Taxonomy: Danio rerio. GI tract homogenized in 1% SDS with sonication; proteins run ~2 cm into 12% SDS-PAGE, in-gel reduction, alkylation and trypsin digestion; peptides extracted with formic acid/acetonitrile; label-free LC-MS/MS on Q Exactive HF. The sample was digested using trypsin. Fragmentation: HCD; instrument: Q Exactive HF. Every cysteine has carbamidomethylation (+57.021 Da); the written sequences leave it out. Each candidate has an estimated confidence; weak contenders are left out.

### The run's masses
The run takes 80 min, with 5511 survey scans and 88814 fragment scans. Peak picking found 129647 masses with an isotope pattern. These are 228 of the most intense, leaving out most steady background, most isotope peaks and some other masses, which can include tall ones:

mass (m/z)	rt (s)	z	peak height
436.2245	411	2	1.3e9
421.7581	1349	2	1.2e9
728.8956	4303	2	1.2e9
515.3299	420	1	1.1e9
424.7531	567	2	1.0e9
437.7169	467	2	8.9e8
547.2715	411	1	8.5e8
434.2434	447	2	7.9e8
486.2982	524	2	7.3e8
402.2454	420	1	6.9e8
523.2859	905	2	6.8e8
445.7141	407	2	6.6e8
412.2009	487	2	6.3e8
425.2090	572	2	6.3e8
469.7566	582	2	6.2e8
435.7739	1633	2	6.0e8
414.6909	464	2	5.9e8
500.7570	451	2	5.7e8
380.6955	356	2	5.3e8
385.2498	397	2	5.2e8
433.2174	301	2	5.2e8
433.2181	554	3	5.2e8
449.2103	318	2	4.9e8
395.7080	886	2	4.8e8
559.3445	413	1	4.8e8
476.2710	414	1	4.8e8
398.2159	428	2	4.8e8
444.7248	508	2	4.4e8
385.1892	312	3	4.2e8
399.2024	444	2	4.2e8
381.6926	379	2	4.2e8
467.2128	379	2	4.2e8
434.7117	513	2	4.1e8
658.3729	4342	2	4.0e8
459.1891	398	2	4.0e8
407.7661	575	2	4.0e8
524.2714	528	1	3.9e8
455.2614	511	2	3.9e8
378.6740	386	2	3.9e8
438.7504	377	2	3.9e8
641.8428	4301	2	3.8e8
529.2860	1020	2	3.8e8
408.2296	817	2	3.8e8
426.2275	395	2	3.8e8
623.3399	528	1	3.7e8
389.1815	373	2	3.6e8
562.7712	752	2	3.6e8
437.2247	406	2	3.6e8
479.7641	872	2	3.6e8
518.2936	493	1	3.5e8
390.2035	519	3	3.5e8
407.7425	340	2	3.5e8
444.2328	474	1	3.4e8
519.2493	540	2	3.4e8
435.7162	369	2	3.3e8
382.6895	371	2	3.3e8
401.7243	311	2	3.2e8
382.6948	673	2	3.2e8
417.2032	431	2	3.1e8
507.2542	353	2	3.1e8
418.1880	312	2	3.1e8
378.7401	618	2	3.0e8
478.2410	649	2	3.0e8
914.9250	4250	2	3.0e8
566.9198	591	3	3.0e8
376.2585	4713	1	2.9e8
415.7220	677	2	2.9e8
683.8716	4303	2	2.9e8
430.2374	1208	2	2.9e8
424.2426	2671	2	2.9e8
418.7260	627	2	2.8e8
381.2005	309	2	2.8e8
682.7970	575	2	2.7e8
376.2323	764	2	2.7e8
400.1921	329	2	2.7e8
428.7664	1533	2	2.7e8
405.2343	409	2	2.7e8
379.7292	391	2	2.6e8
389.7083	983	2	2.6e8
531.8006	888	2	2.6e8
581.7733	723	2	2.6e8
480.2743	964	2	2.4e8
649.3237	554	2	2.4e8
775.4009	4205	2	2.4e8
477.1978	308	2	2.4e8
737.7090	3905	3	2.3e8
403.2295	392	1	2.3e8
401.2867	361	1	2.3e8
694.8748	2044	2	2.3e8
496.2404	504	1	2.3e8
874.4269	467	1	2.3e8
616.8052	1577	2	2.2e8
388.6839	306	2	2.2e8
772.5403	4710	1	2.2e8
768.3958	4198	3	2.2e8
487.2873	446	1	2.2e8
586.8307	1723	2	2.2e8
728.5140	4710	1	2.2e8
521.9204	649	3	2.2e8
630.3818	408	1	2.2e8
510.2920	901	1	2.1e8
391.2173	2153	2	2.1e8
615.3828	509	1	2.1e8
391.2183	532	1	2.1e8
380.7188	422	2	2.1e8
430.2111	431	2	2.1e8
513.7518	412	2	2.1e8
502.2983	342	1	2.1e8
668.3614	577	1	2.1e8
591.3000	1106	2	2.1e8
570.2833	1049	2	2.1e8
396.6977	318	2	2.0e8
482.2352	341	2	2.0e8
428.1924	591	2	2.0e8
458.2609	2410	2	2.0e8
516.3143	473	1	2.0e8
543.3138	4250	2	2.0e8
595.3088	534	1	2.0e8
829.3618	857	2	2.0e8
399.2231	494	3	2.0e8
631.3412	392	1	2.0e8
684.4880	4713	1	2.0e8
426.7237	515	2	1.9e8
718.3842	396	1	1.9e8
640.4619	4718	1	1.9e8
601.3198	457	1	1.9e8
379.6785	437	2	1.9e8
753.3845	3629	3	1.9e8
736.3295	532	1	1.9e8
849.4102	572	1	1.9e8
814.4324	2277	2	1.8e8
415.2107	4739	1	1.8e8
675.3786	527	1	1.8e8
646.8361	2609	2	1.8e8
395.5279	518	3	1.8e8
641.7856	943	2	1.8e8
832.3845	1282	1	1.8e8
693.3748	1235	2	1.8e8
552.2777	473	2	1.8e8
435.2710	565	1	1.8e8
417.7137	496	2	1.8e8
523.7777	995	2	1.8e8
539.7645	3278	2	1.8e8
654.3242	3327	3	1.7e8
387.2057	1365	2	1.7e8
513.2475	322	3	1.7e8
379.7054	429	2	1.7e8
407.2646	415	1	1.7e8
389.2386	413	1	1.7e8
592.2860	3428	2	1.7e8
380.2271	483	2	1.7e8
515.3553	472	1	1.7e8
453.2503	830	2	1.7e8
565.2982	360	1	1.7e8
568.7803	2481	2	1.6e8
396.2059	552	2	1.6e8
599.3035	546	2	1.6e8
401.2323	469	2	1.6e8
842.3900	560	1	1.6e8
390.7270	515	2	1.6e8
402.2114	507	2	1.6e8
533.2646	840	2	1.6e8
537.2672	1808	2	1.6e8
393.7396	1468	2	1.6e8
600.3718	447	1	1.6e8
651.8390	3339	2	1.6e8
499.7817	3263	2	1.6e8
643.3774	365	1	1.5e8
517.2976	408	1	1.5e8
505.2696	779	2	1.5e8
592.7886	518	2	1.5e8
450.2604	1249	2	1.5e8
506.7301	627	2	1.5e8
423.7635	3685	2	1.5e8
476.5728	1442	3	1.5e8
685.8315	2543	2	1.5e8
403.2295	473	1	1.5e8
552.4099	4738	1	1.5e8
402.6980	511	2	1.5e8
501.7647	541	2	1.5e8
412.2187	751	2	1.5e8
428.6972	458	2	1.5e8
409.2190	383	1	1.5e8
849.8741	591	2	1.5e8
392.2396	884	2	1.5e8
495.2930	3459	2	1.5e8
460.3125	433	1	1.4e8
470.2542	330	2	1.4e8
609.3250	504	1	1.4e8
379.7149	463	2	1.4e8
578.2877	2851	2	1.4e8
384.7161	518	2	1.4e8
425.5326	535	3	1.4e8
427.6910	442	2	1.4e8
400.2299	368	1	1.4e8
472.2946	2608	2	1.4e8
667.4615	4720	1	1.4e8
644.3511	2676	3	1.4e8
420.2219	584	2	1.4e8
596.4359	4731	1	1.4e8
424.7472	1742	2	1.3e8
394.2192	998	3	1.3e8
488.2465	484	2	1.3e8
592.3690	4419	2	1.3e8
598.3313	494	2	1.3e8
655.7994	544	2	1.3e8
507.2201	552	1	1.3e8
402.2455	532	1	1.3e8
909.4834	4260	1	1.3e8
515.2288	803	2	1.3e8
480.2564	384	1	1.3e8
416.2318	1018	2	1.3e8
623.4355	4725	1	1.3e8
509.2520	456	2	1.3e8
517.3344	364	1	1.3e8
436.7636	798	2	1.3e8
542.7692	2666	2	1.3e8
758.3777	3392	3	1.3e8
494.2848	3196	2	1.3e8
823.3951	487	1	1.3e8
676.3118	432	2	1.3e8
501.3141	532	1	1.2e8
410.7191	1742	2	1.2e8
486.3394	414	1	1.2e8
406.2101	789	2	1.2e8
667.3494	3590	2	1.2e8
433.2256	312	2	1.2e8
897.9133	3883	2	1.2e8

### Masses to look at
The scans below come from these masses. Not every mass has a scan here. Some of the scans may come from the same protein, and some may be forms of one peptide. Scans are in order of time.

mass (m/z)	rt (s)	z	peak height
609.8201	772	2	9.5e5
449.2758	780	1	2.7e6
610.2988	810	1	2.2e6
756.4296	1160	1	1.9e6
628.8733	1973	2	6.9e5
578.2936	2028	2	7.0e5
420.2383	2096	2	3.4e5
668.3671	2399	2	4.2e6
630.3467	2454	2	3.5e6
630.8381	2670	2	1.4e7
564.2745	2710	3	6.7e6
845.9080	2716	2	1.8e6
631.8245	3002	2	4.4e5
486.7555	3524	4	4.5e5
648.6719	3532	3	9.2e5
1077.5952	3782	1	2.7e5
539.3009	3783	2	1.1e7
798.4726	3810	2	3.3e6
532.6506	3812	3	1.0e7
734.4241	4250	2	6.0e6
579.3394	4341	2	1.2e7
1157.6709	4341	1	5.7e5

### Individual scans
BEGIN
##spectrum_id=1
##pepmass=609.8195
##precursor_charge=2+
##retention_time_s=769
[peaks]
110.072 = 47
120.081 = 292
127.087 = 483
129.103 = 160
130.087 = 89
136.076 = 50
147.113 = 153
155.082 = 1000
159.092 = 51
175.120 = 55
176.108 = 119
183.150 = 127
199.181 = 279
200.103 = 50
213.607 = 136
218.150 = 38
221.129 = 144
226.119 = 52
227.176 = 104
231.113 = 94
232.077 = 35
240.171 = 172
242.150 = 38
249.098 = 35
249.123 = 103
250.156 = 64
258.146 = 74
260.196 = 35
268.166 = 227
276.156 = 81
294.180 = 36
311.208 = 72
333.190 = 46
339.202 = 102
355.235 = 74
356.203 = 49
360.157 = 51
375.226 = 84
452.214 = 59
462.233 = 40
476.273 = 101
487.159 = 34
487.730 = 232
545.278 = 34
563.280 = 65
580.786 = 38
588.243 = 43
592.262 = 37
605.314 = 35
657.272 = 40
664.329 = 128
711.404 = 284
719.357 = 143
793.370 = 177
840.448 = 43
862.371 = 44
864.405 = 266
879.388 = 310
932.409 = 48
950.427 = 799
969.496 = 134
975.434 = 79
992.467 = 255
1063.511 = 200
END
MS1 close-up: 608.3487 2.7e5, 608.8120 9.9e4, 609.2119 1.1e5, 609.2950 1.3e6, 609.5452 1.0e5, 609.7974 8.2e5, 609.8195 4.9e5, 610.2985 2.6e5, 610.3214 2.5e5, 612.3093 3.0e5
Sequence: LIQAETTETGR
Posterior probability: 99%
Fragment matches:
m/z 175.120: y1+ +R
m/z 333.190: y3+ +TG
m/z 462.233: y4+ +E
m/z 563.280: y5+ +T
m/z 664.329: y6+ +T
m/z 793.370: y7+ +E
m/z 864.405: y8+ +A
m/z 992.467: y9+ +Q
m/z 227.176: b2+ +LI
m/z 355.235: b3+ +Q
m/z 975.434: y9-NH3+
m/z 487.730: y9-H2O++
m/z 969.496: b9-H2O+
m/z 199.181: a2+

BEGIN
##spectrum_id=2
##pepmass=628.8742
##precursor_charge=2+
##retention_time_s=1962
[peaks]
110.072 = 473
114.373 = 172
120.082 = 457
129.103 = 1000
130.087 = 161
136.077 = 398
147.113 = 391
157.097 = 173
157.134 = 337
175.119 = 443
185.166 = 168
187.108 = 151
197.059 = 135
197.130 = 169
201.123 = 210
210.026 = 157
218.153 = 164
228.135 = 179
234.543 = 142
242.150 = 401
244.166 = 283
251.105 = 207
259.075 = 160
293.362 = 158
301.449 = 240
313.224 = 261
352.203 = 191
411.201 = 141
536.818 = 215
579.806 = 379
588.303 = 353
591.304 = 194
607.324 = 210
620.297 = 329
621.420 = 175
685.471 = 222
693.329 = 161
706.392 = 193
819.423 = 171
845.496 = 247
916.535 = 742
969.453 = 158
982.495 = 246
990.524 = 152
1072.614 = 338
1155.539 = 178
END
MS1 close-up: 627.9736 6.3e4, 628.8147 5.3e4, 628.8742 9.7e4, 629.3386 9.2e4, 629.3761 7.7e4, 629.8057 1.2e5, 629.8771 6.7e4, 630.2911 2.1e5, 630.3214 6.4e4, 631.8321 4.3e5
Sequence: ALGVACSIIKPK
Posterior probability: 99%
Fragment matches:
m/z 147.113: y1+ +K
m/z 244.166: y2+ +P
m/z 685.471: y6+
m/z 845.496: y7+ +C
m/z 916.535: y8+ +A
m/z 1072.614: y10+ +GV
m/z 536.818: y10++
m/z 242.150: b3+ +ALG
m/z 129.103: y1-H2O+
m/z 130.087: y1-NH3+
m/z 157.134: a2+
m/z 228.135: int GVA

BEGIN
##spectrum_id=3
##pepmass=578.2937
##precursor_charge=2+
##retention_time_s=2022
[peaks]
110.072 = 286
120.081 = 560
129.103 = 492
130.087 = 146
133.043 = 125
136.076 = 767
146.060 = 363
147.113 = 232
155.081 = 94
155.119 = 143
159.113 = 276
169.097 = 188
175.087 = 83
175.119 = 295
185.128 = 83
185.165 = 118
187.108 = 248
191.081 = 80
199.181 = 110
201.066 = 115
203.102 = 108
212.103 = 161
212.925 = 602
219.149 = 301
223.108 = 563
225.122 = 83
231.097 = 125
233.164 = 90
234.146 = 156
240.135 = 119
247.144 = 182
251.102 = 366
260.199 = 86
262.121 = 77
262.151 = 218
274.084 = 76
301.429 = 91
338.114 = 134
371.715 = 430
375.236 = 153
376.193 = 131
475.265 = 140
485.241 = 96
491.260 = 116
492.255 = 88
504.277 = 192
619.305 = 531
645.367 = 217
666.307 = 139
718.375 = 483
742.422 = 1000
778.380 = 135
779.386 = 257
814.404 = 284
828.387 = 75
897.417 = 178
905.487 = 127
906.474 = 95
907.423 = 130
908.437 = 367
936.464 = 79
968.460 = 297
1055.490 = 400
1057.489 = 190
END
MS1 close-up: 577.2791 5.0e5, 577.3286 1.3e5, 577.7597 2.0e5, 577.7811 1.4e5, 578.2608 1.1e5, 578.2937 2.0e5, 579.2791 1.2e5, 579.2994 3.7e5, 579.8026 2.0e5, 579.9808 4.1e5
Sequence: SYYPGIVSNR
Posterior probability: 99%
Fragment matches:
m/z 175.119: y1+ +R
m/z 376.193: y3+ +SN
m/z 475.265: y4+ +V
m/z 645.367: y6+ +GI
m/z 742.422: y7+ +P
m/z 371.715: y7++
m/z 905.487: y8+ +Y
m/z 251.102: b2+ +SY
m/z 223.108: a2+
m/z 136.076: imm Y

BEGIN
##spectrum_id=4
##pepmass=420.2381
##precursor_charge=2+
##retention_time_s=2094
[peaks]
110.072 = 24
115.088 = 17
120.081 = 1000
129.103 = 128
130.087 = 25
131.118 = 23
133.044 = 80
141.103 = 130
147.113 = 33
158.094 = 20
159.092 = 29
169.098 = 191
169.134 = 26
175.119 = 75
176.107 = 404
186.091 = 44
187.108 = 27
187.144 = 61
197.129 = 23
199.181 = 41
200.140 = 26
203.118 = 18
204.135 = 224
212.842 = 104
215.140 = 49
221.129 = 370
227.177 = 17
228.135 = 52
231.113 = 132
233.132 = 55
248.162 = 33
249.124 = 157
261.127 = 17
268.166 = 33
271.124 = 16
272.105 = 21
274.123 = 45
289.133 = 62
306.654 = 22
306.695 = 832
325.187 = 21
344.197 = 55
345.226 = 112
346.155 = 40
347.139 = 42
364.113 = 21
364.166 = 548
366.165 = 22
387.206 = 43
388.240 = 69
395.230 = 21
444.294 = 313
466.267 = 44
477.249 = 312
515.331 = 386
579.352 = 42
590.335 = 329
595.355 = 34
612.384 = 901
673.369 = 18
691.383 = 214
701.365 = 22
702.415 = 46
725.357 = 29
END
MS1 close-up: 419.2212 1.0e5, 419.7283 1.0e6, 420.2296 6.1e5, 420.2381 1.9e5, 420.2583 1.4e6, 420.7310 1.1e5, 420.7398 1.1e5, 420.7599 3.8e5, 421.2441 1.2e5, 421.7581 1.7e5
Sequence: M(ox)LIAFTK
Posterior probability: 98%
Fragment matches:
m/z 147.113: y1+ +K
m/z 248.162: y2+ +T
m/z 395.230: y3+ +F
m/z 466.267: y4+ +A
m/z 579.352: y5+ +I
m/z 261.127: b2+ +M(ox)L
m/z 129.103: y1-H2O+
m/z 130.087: y1-NH3+
m/z 197.129: b2-CH4SO+
m/z 233.132: a2+
m/z 388.240: parent-CH4SO++
m/z 120.081: imm F

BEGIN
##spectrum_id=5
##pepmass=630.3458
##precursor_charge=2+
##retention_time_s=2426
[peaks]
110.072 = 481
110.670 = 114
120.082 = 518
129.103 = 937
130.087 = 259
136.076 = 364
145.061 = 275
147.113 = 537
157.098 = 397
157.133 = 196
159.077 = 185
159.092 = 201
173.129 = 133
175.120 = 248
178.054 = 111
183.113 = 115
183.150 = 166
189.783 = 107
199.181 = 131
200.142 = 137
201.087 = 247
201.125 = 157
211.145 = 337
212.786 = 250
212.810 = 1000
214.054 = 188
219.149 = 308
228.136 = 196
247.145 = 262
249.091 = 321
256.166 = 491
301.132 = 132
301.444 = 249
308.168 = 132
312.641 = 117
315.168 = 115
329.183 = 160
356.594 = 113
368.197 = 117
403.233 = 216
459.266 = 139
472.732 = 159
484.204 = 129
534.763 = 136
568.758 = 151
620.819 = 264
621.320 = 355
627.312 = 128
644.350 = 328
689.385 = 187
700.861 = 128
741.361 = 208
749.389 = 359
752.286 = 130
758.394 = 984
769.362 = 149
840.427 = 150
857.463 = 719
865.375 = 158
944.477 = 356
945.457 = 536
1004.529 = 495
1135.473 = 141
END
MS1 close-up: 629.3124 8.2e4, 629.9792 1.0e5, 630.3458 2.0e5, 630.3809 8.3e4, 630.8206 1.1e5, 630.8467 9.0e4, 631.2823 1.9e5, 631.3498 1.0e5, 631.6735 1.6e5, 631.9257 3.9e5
Sequence: GVVFVNGQNLGR
Posterior probability: 85%
Alternative assignments: GVVFVNGQNIGR (15%)
These differ only by I and L, which have the same mass.
Fragment matches under the best match:
m/z 175.120: y1+ +R
m/z 459.266: y4+ +NLG
m/z 644.350: y6+ +GQ
m/z 758.394: y7+ +N
m/z 857.463: y8+ +V
m/z 1004.529: y9+ +F
m/z 157.098: b2+ +GV
m/z 256.166: b3+ +V
m/z 403.233: b4+ +F
m/z 741.361: y7-NH3+
m/z 840.427: y8-NH3+
m/z 129.103: a2+
m/z 120.082: imm F

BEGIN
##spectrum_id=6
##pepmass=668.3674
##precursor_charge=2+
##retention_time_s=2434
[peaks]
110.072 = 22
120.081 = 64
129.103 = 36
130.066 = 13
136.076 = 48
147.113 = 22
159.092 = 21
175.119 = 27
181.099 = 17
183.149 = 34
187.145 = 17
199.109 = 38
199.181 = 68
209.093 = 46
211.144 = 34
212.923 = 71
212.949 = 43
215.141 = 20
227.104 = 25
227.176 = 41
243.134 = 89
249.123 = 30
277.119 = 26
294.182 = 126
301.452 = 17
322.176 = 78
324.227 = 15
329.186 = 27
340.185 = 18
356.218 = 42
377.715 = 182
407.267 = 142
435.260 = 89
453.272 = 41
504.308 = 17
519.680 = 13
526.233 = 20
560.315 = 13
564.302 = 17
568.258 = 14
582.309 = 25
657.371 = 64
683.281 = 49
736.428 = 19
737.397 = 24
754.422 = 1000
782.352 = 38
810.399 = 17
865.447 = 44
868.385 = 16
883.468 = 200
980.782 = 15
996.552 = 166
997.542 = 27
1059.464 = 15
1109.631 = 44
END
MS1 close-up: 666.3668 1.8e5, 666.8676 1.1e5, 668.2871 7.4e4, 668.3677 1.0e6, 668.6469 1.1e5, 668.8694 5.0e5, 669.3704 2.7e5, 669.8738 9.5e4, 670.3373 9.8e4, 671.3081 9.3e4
Sequence: EPILEPPAVQSR
Posterior probability: 99%
Fragment matches:
m/z 175.119: y1+ +R
m/z 560.315: y5+
m/z 657.371: y6+ +P
m/z 329.186: y6++
m/z 754.422: y7+ +P
m/z 377.715: y7++
m/z 883.468: y8+ +E
m/z 996.552: y9+ +L
m/z 1109.631: y10+ +I
m/z 227.104: b2+ +EP
m/z 340.185: b3+ +I
m/z 453.272: b4+ +L
m/z 582.309: b5+ +E
m/z 737.397: y7-NH3+
m/z 865.447: y8-H2O+
m/z 209.093: b2-H2O+
m/z 322.176: b3-H2O+
m/z 435.260: b4-H2O+
m/z 564.302: b5-H2O+
m/z 199.109: a2+
m/z 183.149: int PI-CO
m/z 199.181: int IL-CO
m/z 211.144: int PI
m/z 215.141: int LE-CO
m/z 227.176: int IL
m/z 243.134: int LE
m/z 324.227: int PIL
m/z 356.218: int ILE

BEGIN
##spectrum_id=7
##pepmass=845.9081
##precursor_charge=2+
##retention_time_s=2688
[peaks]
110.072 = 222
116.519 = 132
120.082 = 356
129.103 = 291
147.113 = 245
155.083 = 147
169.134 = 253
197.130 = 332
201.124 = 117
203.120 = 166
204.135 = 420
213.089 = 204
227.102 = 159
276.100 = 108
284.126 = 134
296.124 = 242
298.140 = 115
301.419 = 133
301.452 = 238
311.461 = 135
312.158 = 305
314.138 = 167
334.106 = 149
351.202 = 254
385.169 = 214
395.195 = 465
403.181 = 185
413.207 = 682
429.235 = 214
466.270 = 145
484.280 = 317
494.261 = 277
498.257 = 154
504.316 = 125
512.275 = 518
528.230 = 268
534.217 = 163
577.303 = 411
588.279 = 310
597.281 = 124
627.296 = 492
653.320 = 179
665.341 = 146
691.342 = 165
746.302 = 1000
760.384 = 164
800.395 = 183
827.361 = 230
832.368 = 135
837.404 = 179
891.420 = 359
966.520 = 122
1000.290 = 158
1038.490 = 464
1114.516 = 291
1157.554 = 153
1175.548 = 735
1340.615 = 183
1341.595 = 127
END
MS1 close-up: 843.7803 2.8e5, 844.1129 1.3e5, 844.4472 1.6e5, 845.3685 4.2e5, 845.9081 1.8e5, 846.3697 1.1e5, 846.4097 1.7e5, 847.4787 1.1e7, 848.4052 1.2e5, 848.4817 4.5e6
Sequence: ATETIHFAENPEFGK
Posterior probability: 99%
Fragment matches:
m/z 147.113: y1+ +K
m/z 204.135: y2+ +G
m/z 351.202: y3+ +F
m/z 577.303: y5+ +PE
m/z 691.342: y6+ +N
m/z 891.420: y8+ +AE
m/z 1038.490: y9+ +F
m/z 1175.548: y10+ +H
m/z 588.279: y10++
m/z 403.181: b4+
m/z 653.320: b6+ +IH
m/z 800.395: b7+ +F
m/z 1114.516: b10+ +AEN
m/z 1340.615: b12+ +PE
m/z 129.103: y1-H2O+
m/z 155.083: b2-H2O+
m/z 284.126: b3-H2O+
m/z 385.169: b4-H2O+
m/z 498.257: b5-H2O+
m/z 597.281: b11-H2O++
m/z 837.404: parent-NH3++
m/z 227.102: int PE
m/z 110.072: imm H
m/z 120.082: imm F

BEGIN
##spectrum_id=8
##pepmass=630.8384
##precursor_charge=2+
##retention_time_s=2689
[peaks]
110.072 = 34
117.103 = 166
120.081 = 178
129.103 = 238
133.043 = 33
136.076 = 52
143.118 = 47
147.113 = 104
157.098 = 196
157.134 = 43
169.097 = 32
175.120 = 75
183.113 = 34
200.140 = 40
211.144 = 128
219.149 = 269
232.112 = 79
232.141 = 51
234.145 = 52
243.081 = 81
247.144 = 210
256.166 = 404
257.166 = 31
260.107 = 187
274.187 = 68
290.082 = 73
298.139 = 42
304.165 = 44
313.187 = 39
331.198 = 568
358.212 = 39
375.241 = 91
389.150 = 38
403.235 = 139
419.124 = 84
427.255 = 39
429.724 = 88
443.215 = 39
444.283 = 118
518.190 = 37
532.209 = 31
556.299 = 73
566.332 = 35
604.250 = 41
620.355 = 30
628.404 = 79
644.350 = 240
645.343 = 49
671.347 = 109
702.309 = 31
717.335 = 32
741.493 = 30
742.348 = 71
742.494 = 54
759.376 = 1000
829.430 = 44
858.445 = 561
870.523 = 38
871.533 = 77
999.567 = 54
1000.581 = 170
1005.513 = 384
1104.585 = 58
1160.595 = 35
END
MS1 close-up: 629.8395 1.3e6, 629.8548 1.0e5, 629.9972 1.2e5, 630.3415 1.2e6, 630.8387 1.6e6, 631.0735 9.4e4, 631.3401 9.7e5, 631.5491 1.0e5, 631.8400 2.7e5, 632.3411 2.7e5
Compared with scan 5, the neutral mass is about 0.99 Da heavier. Shared peaks include that scan's b2+, b3+, b4+, y1+ and y6+. Shifted by that mass: scan 5's y7+ to 759.376, y8+ to 858.445, y9+ to 1005.513.
Sequence: GVVFVN(deam)GQNLGR
Posterior probability: 85%
Alternative assignments: GVVFVN(deam)GQNIGR (10%)
These differ only by I and L, which have the same mass.
Fragment matches under the best match:
m/z 175.120: y1+ +R
m/z 232.141: y2+ +G
m/z 644.350: y6+
m/z 759.376: y7+ +N(deam)
m/z 858.445: y8+ +V
m/z 429.724: y8++
m/z 1005.513: y9+ +F
m/z 1104.585: y10+ +V
m/z 157.098: b2+ +GV
m/z 256.166: b3+ +V
m/z 403.235: b4+ +F
m/z 742.348: y7-NH3+
m/z 129.103: a2+
m/z 375.241: a4+
m/z 219.149: int VF-CO
m/z 247.144: int VF
m/z 120.081: imm F

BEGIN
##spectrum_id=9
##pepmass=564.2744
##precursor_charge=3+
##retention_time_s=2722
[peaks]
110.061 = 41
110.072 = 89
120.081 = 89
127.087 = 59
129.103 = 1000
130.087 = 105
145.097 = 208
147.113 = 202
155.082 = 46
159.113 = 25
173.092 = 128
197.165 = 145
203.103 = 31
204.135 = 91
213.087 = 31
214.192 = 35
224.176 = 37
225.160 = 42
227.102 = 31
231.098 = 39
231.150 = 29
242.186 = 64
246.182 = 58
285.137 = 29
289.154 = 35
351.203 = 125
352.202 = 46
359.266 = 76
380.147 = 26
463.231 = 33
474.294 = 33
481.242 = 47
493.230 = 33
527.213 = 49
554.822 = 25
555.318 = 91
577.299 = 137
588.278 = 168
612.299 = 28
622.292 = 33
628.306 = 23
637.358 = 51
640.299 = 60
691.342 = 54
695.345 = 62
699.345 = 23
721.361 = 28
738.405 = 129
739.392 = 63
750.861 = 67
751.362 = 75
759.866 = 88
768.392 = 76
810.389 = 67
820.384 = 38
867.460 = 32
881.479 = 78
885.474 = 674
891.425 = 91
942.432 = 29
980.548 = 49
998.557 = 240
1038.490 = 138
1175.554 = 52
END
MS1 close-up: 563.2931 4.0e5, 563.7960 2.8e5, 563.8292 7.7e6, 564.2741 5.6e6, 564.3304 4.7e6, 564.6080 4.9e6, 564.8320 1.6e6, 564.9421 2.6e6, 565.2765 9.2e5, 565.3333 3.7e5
The same neutral mass as scan 7, in a different charge state. The peaks in common include that scan's y2+, y3+, y5+, y6+, y8+, y9+, y10+ and y10++.
Sequence: ATETIHFAENPEFGK
Posterior probability: 99%
Fragment matches:
m/z 147.113: y1+ +K
m/z 204.135: y2+ +G
m/z 351.203: y3+ +F
m/z 577.299: y5+ +PE
m/z 289.154: y5++
m/z 691.342: y6+ +N
m/z 820.384: y7+ +E
m/z 891.425: y8+ +A
m/z 1038.490: y9+ +F
m/z 1175.554: y10+ +H
m/z 588.278: y10++
m/z 695.345: y12++ +TI
m/z 759.866: y13++ +E
m/z 810.389: y14++ +T
m/z 173.092: b2+ +AT
m/z 129.103: y1-H2O+
m/z 130.087: y1-NH3+
m/z 750.861: y13-H2O++
m/z 155.082: b2-H2O+
m/z 145.097: a2+
m/z 481.242: int ETIH
m/z 110.072: imm H
m/z 120.081: imm F
m/z 751.362: y13-H2O++ 13C
Further peaks fit a co-eluting peptide: KIFTYDLVK [z=2] - b2+ 242.186, y2+ 246.182, y3+ 359.266, y4+ 474.294, y5+ 637.358, y6+ 738.405, b6+ 768.392, b7+ 881.479, y7+ 885.474, b8+ 980.548, y8+ 998.557

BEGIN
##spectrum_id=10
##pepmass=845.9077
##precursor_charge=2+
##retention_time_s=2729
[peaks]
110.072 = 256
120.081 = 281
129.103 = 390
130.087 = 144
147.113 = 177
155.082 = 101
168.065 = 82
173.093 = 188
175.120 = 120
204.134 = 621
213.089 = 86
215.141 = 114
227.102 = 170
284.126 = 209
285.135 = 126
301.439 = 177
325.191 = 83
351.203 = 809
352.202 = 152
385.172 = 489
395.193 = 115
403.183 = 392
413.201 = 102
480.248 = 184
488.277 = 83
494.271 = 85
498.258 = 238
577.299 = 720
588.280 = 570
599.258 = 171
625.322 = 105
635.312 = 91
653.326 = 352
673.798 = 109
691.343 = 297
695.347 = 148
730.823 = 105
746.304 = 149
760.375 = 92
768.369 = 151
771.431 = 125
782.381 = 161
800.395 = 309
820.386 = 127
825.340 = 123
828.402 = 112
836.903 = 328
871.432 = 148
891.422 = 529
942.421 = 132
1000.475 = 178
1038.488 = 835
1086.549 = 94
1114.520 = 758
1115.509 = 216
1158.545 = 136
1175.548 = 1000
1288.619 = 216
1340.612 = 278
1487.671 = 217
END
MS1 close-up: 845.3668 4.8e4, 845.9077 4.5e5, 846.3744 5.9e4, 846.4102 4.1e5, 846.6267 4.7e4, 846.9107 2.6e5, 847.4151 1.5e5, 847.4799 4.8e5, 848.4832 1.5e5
Same neutral mass as scan 9, in a different charge state and at about the same time. Shared peaks include scan 9's y5+, y6+, y7+, y8+, y9+, y10+, y10++ and y12++.
Sequence: ATETIHFAENPEFGK
Posterior probability: 99%
Fragment matches:
m/z 147.113: y1+ +K
m/z 204.134: y2+ +G
m/z 351.203: y3+ +F
m/z 480.248: y4+ +E
m/z 577.299: y5+ +P
m/z 691.343: y6+ +N
m/z 820.386: y7+ +E
m/z 891.422: y8+ +A
m/z 1038.488: y9+ +F
m/z 1175.548: y10+ +H
m/z 588.280: y10++
m/z 695.347: y12++ +TI
m/z 173.093: b2+ +AT
m/z 403.183: b4+ +ET
m/z 653.326: b6+ +IH
m/z 800.395: b7+ +F
m/z 871.432: b8+ +A
m/z 1000.475: b9+ +E
m/z 1114.520: b10+ +N
m/z 1340.612: b12+ +PE
m/z 1487.671: b13+ +F
m/z 129.103: y1-H2O+
m/z 130.087: y1-NH3+
m/z 155.082: b2-H2O+
m/z 284.126: b3-H2O+
m/z 385.172: b4-H2O+
m/z 498.258: b5-H2O+
m/z 635.312: b6-H2O+
m/z 782.381: b7-H2O+
m/z 836.903: parent-H2O++
m/z 215.141: int TI
m/z 227.102: int PE
m/z 285.135: int HF
m/z 110.072: imm H
m/z 120.081: imm F

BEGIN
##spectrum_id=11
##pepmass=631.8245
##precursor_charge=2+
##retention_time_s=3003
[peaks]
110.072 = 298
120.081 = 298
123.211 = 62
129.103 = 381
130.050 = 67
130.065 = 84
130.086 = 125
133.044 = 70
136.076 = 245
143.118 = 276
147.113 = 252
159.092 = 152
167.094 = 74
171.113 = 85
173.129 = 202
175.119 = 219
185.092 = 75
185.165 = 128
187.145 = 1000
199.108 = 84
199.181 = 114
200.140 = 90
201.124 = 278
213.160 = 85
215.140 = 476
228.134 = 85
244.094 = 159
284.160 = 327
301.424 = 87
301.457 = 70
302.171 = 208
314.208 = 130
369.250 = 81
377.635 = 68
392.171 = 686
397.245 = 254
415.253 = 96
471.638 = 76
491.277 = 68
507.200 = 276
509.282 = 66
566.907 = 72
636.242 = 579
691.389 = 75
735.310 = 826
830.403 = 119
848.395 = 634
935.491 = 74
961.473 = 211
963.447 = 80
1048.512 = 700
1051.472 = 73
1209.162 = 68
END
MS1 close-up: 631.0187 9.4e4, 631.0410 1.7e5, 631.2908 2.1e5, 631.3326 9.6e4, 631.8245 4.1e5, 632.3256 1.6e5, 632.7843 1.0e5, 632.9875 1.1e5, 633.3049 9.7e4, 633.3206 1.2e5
Sequence: TLSLLVEN(deam)CGR
Posterior probability: 99%
Fragment matches:
m/z 175.119: y1+ +R
m/z 392.171: y3+ +CG
m/z 507.200: y4+ +N(deam)
m/z 636.242: y5+ +E
m/z 735.310: y6+ +V
m/z 848.395: y7+ +L
m/z 961.473: y8+ +L
m/z 1048.512: y9+ +S
m/z 215.140: b2+ +TL
m/z 302.171: b3+ +S
m/z 415.253: b4+ +L
m/z 284.160: b3-H2O+
m/z 397.245: b4-H2O+
m/z 187.145: a2+
m/z 173.129: int LS-CO
m/z 185.165: int LV-CO
m/z 201.124: int LS
m/z 213.160: int LV
m/z 314.208: int LSL
m/z 133.044: imm C(cam)

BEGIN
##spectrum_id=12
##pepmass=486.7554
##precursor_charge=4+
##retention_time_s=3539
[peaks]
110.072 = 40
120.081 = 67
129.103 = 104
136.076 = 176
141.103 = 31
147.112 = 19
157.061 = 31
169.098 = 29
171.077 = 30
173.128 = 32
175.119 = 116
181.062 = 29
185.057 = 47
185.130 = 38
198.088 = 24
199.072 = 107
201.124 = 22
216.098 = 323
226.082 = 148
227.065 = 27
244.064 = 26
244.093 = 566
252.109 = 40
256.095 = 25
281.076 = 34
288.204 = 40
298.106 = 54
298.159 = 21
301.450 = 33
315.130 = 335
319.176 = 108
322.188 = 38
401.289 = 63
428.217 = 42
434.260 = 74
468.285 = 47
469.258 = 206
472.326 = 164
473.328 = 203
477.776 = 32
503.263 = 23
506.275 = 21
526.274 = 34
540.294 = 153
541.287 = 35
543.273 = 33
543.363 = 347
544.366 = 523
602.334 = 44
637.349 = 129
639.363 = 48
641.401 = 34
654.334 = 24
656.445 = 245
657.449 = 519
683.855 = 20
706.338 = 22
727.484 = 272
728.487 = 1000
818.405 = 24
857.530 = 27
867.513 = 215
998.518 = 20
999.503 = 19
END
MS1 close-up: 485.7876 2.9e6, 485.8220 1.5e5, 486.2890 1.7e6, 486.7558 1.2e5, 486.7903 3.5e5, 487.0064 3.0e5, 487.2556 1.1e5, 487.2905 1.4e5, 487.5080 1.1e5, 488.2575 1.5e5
Sequence: KWTSVSEKPTYPAFFR
Posterior probability: 99%
Fragment matches:
m/z 175.119: y1+ +R
m/z 322.188: y2+ +F
m/z 469.258: y3+ +F
m/z 540.294: y4+ +A
m/z 637.349: y5+ +P
m/z 319.176: y5++
m/z 998.518: y8+ +PTY
m/z 503.263: b4+
m/z 602.334: b5+ +V
m/z 818.405: b7+ +SE
m/z 654.334: b11++
m/z 298.159: b2-NH3+
m/z 120.081: imm F
m/z 136.076: imm Y

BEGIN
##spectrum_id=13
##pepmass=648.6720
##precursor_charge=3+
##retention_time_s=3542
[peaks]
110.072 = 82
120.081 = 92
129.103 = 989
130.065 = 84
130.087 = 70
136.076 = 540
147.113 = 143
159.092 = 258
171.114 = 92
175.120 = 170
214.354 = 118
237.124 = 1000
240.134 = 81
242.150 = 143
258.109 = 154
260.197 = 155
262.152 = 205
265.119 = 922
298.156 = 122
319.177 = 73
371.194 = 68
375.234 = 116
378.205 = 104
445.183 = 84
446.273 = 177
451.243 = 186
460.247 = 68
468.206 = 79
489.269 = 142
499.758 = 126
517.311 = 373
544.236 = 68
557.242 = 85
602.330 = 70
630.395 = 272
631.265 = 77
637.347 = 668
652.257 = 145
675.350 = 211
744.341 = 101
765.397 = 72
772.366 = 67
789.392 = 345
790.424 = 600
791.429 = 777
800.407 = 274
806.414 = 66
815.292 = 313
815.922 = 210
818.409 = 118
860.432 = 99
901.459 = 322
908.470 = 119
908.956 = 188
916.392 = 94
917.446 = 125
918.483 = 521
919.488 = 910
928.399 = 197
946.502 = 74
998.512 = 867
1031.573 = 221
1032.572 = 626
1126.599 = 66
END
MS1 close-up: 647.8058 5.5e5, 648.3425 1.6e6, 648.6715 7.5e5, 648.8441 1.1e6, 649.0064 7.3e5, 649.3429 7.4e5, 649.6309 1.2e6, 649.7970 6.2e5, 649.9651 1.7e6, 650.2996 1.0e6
The same neutral mass as scan 12, in a different charge state and at about the same time. Recurring here: scan 12's b5+, b7+, y1+, y5+, y5++ and y8+.
Sequence: KWTSVSEKPTYPAFFR
Posterior probability: 99%
Fragment matches:
m/z 175.120: y1+ +R
m/z 637.347: y5+
m/z 319.177: y5++
m/z 800.407: y6+ +Y
m/z 901.459: y7+ +T
m/z 998.512: y8+ +P
m/z 499.758: y8++
m/z 1126.599: y9+ +K
m/z 908.470: y15++
m/z 602.330: b5+
m/z 818.409: b7+ +SE
m/z 946.502: b8+ +K
m/z 451.243: y3-H2O+
m/z 806.414: y14-H2O++
m/z 298.156: b2-NH3+
m/z 120.081: imm F
m/z 136.076: imm Y
m/z 159.092: imm W
Further peaks fit a co-eluting peptide: TYIQCIAAISR [z=2] - y2+ 262.152, b2+ 265.119, y3+ 375.234, b3+ 378.205, y4+ 446.273, y5+ 517.311, y6+ 630.395, y7+ 790.424, y8+ 918.483, y9+ 1031.573

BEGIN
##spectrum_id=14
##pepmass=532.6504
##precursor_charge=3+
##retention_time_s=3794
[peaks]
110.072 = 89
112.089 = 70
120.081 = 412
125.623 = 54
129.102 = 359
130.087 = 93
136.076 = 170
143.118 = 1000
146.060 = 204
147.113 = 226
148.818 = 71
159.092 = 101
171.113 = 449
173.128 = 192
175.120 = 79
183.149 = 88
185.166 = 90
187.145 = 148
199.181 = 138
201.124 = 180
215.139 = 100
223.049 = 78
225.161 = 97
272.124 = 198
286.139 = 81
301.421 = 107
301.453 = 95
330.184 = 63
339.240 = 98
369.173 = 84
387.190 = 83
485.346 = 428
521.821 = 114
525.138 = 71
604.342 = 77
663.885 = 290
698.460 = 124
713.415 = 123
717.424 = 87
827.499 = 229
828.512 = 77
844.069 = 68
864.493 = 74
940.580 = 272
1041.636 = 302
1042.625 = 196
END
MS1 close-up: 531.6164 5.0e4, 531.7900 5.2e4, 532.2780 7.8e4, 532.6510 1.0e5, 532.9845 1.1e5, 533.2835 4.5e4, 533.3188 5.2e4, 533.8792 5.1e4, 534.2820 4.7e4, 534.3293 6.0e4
Sequence: GLVGDITLENVPLKK
Posterior probability: 99%
Fragment matches:
m/z 147.113: y1+ +K
m/z 485.346: y4+ +PLK
m/z 698.460: y6+ +NV
m/z 827.499: y7+ +E
m/z 940.580: y8+ +L
m/z 1041.636: y9+ +T
m/z 663.885: y12++ +GDI
m/z 713.415: y13++ +V
m/z 171.113: b2+ +GL
m/z 129.102: y1-H2O+
m/z 130.087: y1-NH3+
m/z 143.118: a2+
m/z 187.145: int IT-CO
m/z 215.139: int IT
m/z 272.124: int VGD
m/z 286.139: int GDI
m/z 339.240: int PLK
m/z 387.190: int GDIT

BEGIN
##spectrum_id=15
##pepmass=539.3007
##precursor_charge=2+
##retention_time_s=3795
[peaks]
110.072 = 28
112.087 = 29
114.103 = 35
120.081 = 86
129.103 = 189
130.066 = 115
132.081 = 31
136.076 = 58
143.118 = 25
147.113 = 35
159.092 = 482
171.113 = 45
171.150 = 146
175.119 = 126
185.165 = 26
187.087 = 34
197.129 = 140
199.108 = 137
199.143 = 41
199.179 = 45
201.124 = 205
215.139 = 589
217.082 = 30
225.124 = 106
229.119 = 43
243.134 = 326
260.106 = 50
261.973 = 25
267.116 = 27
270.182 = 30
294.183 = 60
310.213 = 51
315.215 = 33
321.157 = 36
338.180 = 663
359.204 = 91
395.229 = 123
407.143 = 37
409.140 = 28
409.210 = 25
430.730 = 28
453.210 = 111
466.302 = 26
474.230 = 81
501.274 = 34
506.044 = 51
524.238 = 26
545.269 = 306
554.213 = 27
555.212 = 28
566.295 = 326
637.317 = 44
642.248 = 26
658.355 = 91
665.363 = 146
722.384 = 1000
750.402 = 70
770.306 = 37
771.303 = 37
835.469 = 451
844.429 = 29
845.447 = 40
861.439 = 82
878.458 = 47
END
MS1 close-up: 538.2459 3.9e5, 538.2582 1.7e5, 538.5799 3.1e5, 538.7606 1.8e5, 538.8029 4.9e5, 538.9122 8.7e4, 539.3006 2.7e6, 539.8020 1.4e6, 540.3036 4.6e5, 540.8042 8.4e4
Sequence: ELIGVLDYR
Posterior probability: 99%
Fragment matches:
m/z 175.119: y1+ +R
m/z 338.180: y2+ +Y
m/z 453.210: y3+ +D
m/z 566.295: y4+ +L
m/z 665.363: y5+ +V
m/z 722.384: y6+ +G
m/z 835.469: y7+ +I
m/z 243.134: b2+ +EL
m/z 321.157: y2-NH3+
m/z 225.124: b2-H2O+
m/z 395.229: b4-H2O+
m/z 215.139: a2+
m/z 143.118: int IG-CO
m/z 171.113: int IG
m/z 201.124: int LD-CO
m/z 229.119: int LD
m/z 270.182: int IGV
m/z 112.087: imm R-NH3
m/z 136.076: imm Y

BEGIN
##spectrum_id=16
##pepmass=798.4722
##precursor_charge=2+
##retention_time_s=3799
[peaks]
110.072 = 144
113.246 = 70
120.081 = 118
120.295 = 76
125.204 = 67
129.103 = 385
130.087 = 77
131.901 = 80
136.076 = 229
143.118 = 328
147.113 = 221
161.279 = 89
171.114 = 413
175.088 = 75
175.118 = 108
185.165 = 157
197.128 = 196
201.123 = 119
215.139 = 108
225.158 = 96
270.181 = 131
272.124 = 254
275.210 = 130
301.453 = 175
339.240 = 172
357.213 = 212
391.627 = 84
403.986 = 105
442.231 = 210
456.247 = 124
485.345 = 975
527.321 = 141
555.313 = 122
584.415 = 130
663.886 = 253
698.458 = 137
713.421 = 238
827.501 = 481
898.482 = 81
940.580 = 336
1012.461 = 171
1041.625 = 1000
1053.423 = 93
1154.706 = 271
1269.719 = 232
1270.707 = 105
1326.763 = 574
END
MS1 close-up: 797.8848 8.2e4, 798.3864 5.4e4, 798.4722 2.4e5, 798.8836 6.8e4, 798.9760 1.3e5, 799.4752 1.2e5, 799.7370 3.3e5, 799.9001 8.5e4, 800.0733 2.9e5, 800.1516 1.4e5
The same neutral mass as scan 14, at another charge and at about the same time. Shared peaks include scan 14's y1+, y4+, y6+, y7+, y8+, y9+, y12++ and y13++.
Sequence: GLVGDITLENVPLKK
Posterior probability: 99%
Fragment matches:
m/z 147.113: y1+ +K
m/z 275.210: y2+ +K
m/z 485.345: y4+ +PL
m/z 584.415: y5+ +V
m/z 698.458: y6+ +N
m/z 827.501: y7+ +E
m/z 940.580: y8+ +L
m/z 1041.625: y9+ +T
m/z 1154.706: y10+ +I
m/z 1326.763: y12+ +GD
m/z 663.886: y12++
m/z 713.421: y13++ +V
m/z 171.114: b2+ +GL
m/z 270.181: b3+ +V
m/z 442.231: b5+ +GD
m/z 555.313: b6+ +I
m/z 898.482: b9+ +TLE
m/z 129.103: y1-H2O+
m/z 130.087: y1-NH3+
m/z 143.118: a2+
m/z 527.321: a6+
m/z 197.128: int VP
m/z 215.139: int IT
m/z 272.124: int VGD
m/z 339.240: int PLK
m/z 456.247: int LENV

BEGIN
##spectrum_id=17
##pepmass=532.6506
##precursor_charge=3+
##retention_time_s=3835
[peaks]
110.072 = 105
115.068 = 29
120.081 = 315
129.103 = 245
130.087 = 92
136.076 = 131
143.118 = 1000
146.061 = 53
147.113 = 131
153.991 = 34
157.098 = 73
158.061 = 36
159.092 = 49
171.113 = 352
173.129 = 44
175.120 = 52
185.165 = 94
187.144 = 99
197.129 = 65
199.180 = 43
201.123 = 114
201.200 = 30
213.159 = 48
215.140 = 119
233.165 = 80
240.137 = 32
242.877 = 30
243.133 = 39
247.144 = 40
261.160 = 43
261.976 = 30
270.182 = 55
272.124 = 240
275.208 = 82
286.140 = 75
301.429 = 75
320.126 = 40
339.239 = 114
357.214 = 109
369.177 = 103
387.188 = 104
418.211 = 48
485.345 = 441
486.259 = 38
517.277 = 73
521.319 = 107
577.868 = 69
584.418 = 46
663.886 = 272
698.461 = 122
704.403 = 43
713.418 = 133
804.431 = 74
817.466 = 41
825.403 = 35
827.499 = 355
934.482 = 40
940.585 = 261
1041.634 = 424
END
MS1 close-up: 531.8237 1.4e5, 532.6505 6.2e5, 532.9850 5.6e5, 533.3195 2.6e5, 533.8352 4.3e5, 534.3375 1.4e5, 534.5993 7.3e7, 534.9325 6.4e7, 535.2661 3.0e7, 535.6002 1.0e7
The same neutral mass as scan 16, at another charge. Shared peaks include that scan's y4+, y5+, y6+, y7+, y8+, y9+, y12++ and y13++.
Sequence: GLVGDITLENVPLKK
Posterior probability: 99%
Fragment matches:
m/z 147.113: y1+ +K
m/z 275.208: y2+ +K
m/z 485.345: y4+ +PL
m/z 584.418: y5+ +V
m/z 698.461: y6+ +N
m/z 827.499: y7+ +E
m/z 940.585: y8+ +L
m/z 1041.634: y9+ +T
m/z 521.319: y9++
m/z 663.886: y12++ +GDI
m/z 713.418: y13++ +V
m/z 171.113: b2+ +GL
m/z 270.182: b3+ +V
m/z 129.103: y1-H2O+
m/z 130.087: y1-NH3+
m/z 143.118: a2+
m/z 157.098: int VG
m/z 185.165: int LV-CO
m/z 187.144: int IT-CO
m/z 197.129: int VP
m/z 213.159: int LV
m/z 215.140: int IT
m/z 243.133: int LE
m/z 272.124: int VGD
m/z 286.140: int GDI
m/z 339.239: int PLK
m/z 387.188: int GDIT

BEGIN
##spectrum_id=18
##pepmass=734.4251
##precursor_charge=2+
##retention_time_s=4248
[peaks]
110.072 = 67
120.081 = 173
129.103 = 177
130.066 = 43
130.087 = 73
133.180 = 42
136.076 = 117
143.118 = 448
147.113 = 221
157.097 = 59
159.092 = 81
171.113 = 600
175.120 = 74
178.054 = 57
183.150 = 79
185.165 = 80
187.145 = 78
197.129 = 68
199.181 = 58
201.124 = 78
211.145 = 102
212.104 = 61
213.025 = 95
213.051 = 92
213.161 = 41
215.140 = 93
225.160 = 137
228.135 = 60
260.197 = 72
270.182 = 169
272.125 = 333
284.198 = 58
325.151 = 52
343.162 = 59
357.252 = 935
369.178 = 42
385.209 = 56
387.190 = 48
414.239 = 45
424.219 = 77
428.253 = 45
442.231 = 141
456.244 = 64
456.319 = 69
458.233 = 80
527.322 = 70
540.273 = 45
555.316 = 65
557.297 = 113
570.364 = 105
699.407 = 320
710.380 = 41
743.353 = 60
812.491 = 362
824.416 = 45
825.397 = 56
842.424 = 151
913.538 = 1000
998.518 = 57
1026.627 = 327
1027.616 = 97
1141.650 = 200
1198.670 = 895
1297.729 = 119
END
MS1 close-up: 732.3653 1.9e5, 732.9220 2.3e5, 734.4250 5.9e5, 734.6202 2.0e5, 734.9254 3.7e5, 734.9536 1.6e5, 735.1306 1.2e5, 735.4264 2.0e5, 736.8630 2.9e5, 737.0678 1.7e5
Against scan 14, this peptide measures about 128.09 Da lighter. Recurring here: that scan's b2+ and y1+. Moved by the same mass: that scan's y4+ to 357.252 (y3+ here), y6+ to 570.364 (y5+ here), y7+ to 699.407 (y6+ here), y8+ to 812.491 (y7+ here), y9+ to 913.538 (y8+ here).
Sequence: GLVGDITLENVPLK
Posterior probability: 99%
Fragment matches:
m/z 147.113: y1+ +K
m/z 260.197: y2+ +L
m/z 357.252: y3+ +P
m/z 456.319: y4+ +V
m/z 570.364: y5+ +N
m/z 699.407: y6+ +E
m/z 812.491: y7+ +L
m/z 913.538: y8+ +T
m/z 1026.627: y9+ +I
m/z 1141.650: y10+ +D
m/z 1198.670: y11+ +G
m/z 1297.729: y12+ +V
m/z 171.113: b2+ +GL
m/z 270.182: b3+ +V
m/z 442.231: b5+ +GD
m/z 555.316: b6+ +I
m/z 129.103: y1-H2O+
m/z 130.087: y1-NH3+
m/z 424.219: b5-H2O+
m/z 143.118: a2+
m/z 414.239: a5+
m/z 527.322: a6+
m/z 157.097: int VG
m/z 183.150: int PL-CO
m/z 185.165: int LV-CO
m/z 187.145: int IT-CO
m/z 197.129: int VP
m/z 211.145: int PL
m/z 213.161: int LV
m/z 215.140: int IT
m/z 272.125: int VGD
m/z 325.151: int ENV-H2O
m/z 343.162: int ENV
m/z 385.209: int LVGD
m/z 387.190: int GDIT
m/z 456.244: int LENV

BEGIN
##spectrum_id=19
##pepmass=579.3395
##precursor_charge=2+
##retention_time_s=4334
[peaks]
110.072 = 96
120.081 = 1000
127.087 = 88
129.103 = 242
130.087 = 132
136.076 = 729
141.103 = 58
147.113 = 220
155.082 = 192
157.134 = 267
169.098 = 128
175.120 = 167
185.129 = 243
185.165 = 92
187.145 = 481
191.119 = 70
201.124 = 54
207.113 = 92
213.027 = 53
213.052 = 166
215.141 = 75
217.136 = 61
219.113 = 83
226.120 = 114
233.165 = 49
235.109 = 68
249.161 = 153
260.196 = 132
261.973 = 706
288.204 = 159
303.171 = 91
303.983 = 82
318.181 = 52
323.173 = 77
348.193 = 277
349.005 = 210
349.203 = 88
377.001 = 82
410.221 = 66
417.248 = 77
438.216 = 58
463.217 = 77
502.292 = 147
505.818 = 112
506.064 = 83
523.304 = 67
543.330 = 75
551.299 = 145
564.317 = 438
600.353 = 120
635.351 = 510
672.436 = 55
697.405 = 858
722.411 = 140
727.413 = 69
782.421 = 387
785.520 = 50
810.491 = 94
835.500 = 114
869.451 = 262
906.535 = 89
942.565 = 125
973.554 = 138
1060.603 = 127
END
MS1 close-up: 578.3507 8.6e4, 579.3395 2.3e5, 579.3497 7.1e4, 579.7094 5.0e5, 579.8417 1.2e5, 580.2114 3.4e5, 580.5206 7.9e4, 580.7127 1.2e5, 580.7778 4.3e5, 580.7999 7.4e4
Sequence: ALYLPGPWLK
Posterior probability: 99%
Fragment matches:
m/z 147.113: y1+ +K
m/z 260.196: y2+ +L
m/z 543.330: y4+ +PW
m/z 600.353: y5+ +G
m/z 697.405: y6+ +P
m/z 349.203: y6++
m/z 810.491: y7+ +L
m/z 973.554: y8+ +Y
m/z 185.129: b2+ +AL
m/z 348.193: b3+ +Y
m/z 129.103: y1-H2O+
m/z 130.087: y1-NH3+
m/z 157.134: a2+
m/z 438.216: int PGPW
m/z 551.299: int PGPWL
m/z 136.076: imm Y

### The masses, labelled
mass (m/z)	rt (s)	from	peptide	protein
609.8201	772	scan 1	LIQAETTETGR	abcc3
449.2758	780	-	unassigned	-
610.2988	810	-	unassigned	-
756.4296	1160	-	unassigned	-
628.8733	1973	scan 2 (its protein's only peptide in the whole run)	ALGVACSIIKPK	pdpr (rests on one peptide)
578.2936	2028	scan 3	SYYPGIVSNR	abcc3
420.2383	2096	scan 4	M(ox)LIAFTK	abcc3
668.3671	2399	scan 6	EPILEPPAVQSR	si:dkey-224e22.2
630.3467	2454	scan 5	GVVFVNGQNLGR	si:dkey-224e22.2
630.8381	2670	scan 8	GVVFVN(deam)GQNLGR	si:dkey-224e22.2
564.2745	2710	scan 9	ATETIHFAENPEFGK	si:dkey-224e22.2
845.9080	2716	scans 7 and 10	ATETIHFAENPEFGK	si:dkey-224e22.2
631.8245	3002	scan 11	TLSLLVEN(deam)CGR	si:dkey-224e22.2
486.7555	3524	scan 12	KWTSVSEKPTYPAFFR	si:dkey-224e22.2
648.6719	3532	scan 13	KWTSVSEKPTYPAFFR	si:dkey-224e22.2
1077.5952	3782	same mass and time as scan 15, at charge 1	ELIGVLDYR	si:dkey-224e22.2
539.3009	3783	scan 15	ELIGVLDYR	si:dkey-224e22.2
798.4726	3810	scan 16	GLVGDITLENVPLKK	si:dkey-224e22.2
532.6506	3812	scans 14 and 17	GLVGDITLENVPLKK	si:dkey-224e22.2
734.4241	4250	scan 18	GLVGDITLENVPLK	si:dkey-224e22.2
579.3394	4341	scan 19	ALYLPGPWLK	si:dkey-224e22.2
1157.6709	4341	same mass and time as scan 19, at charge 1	ALYLPGPWLK	si:dkey-224e22.2

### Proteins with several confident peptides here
- Scans 1, 3 and 4: 3 peptides of ATP-binding cassette sub-family C member 3 isoform X1 (abcc3, A0A8M3AXY3). These scans cover residues 347-353, 955-965 and 1197-1206 of its 1540 residues.
- Scans 5, 6, 7, 8, 9, 10, 11, 12, 13, 14, 15, 16, 17, 18 and 19: 9 peptides of Beta-galactosidase (si:dkey-224e22.2, A2BIK1). These scans cover residues 329-340, 418-426, 440-450, 463-477, 497-512, 533-544, 553-562 and 576-590 of its 603 residues.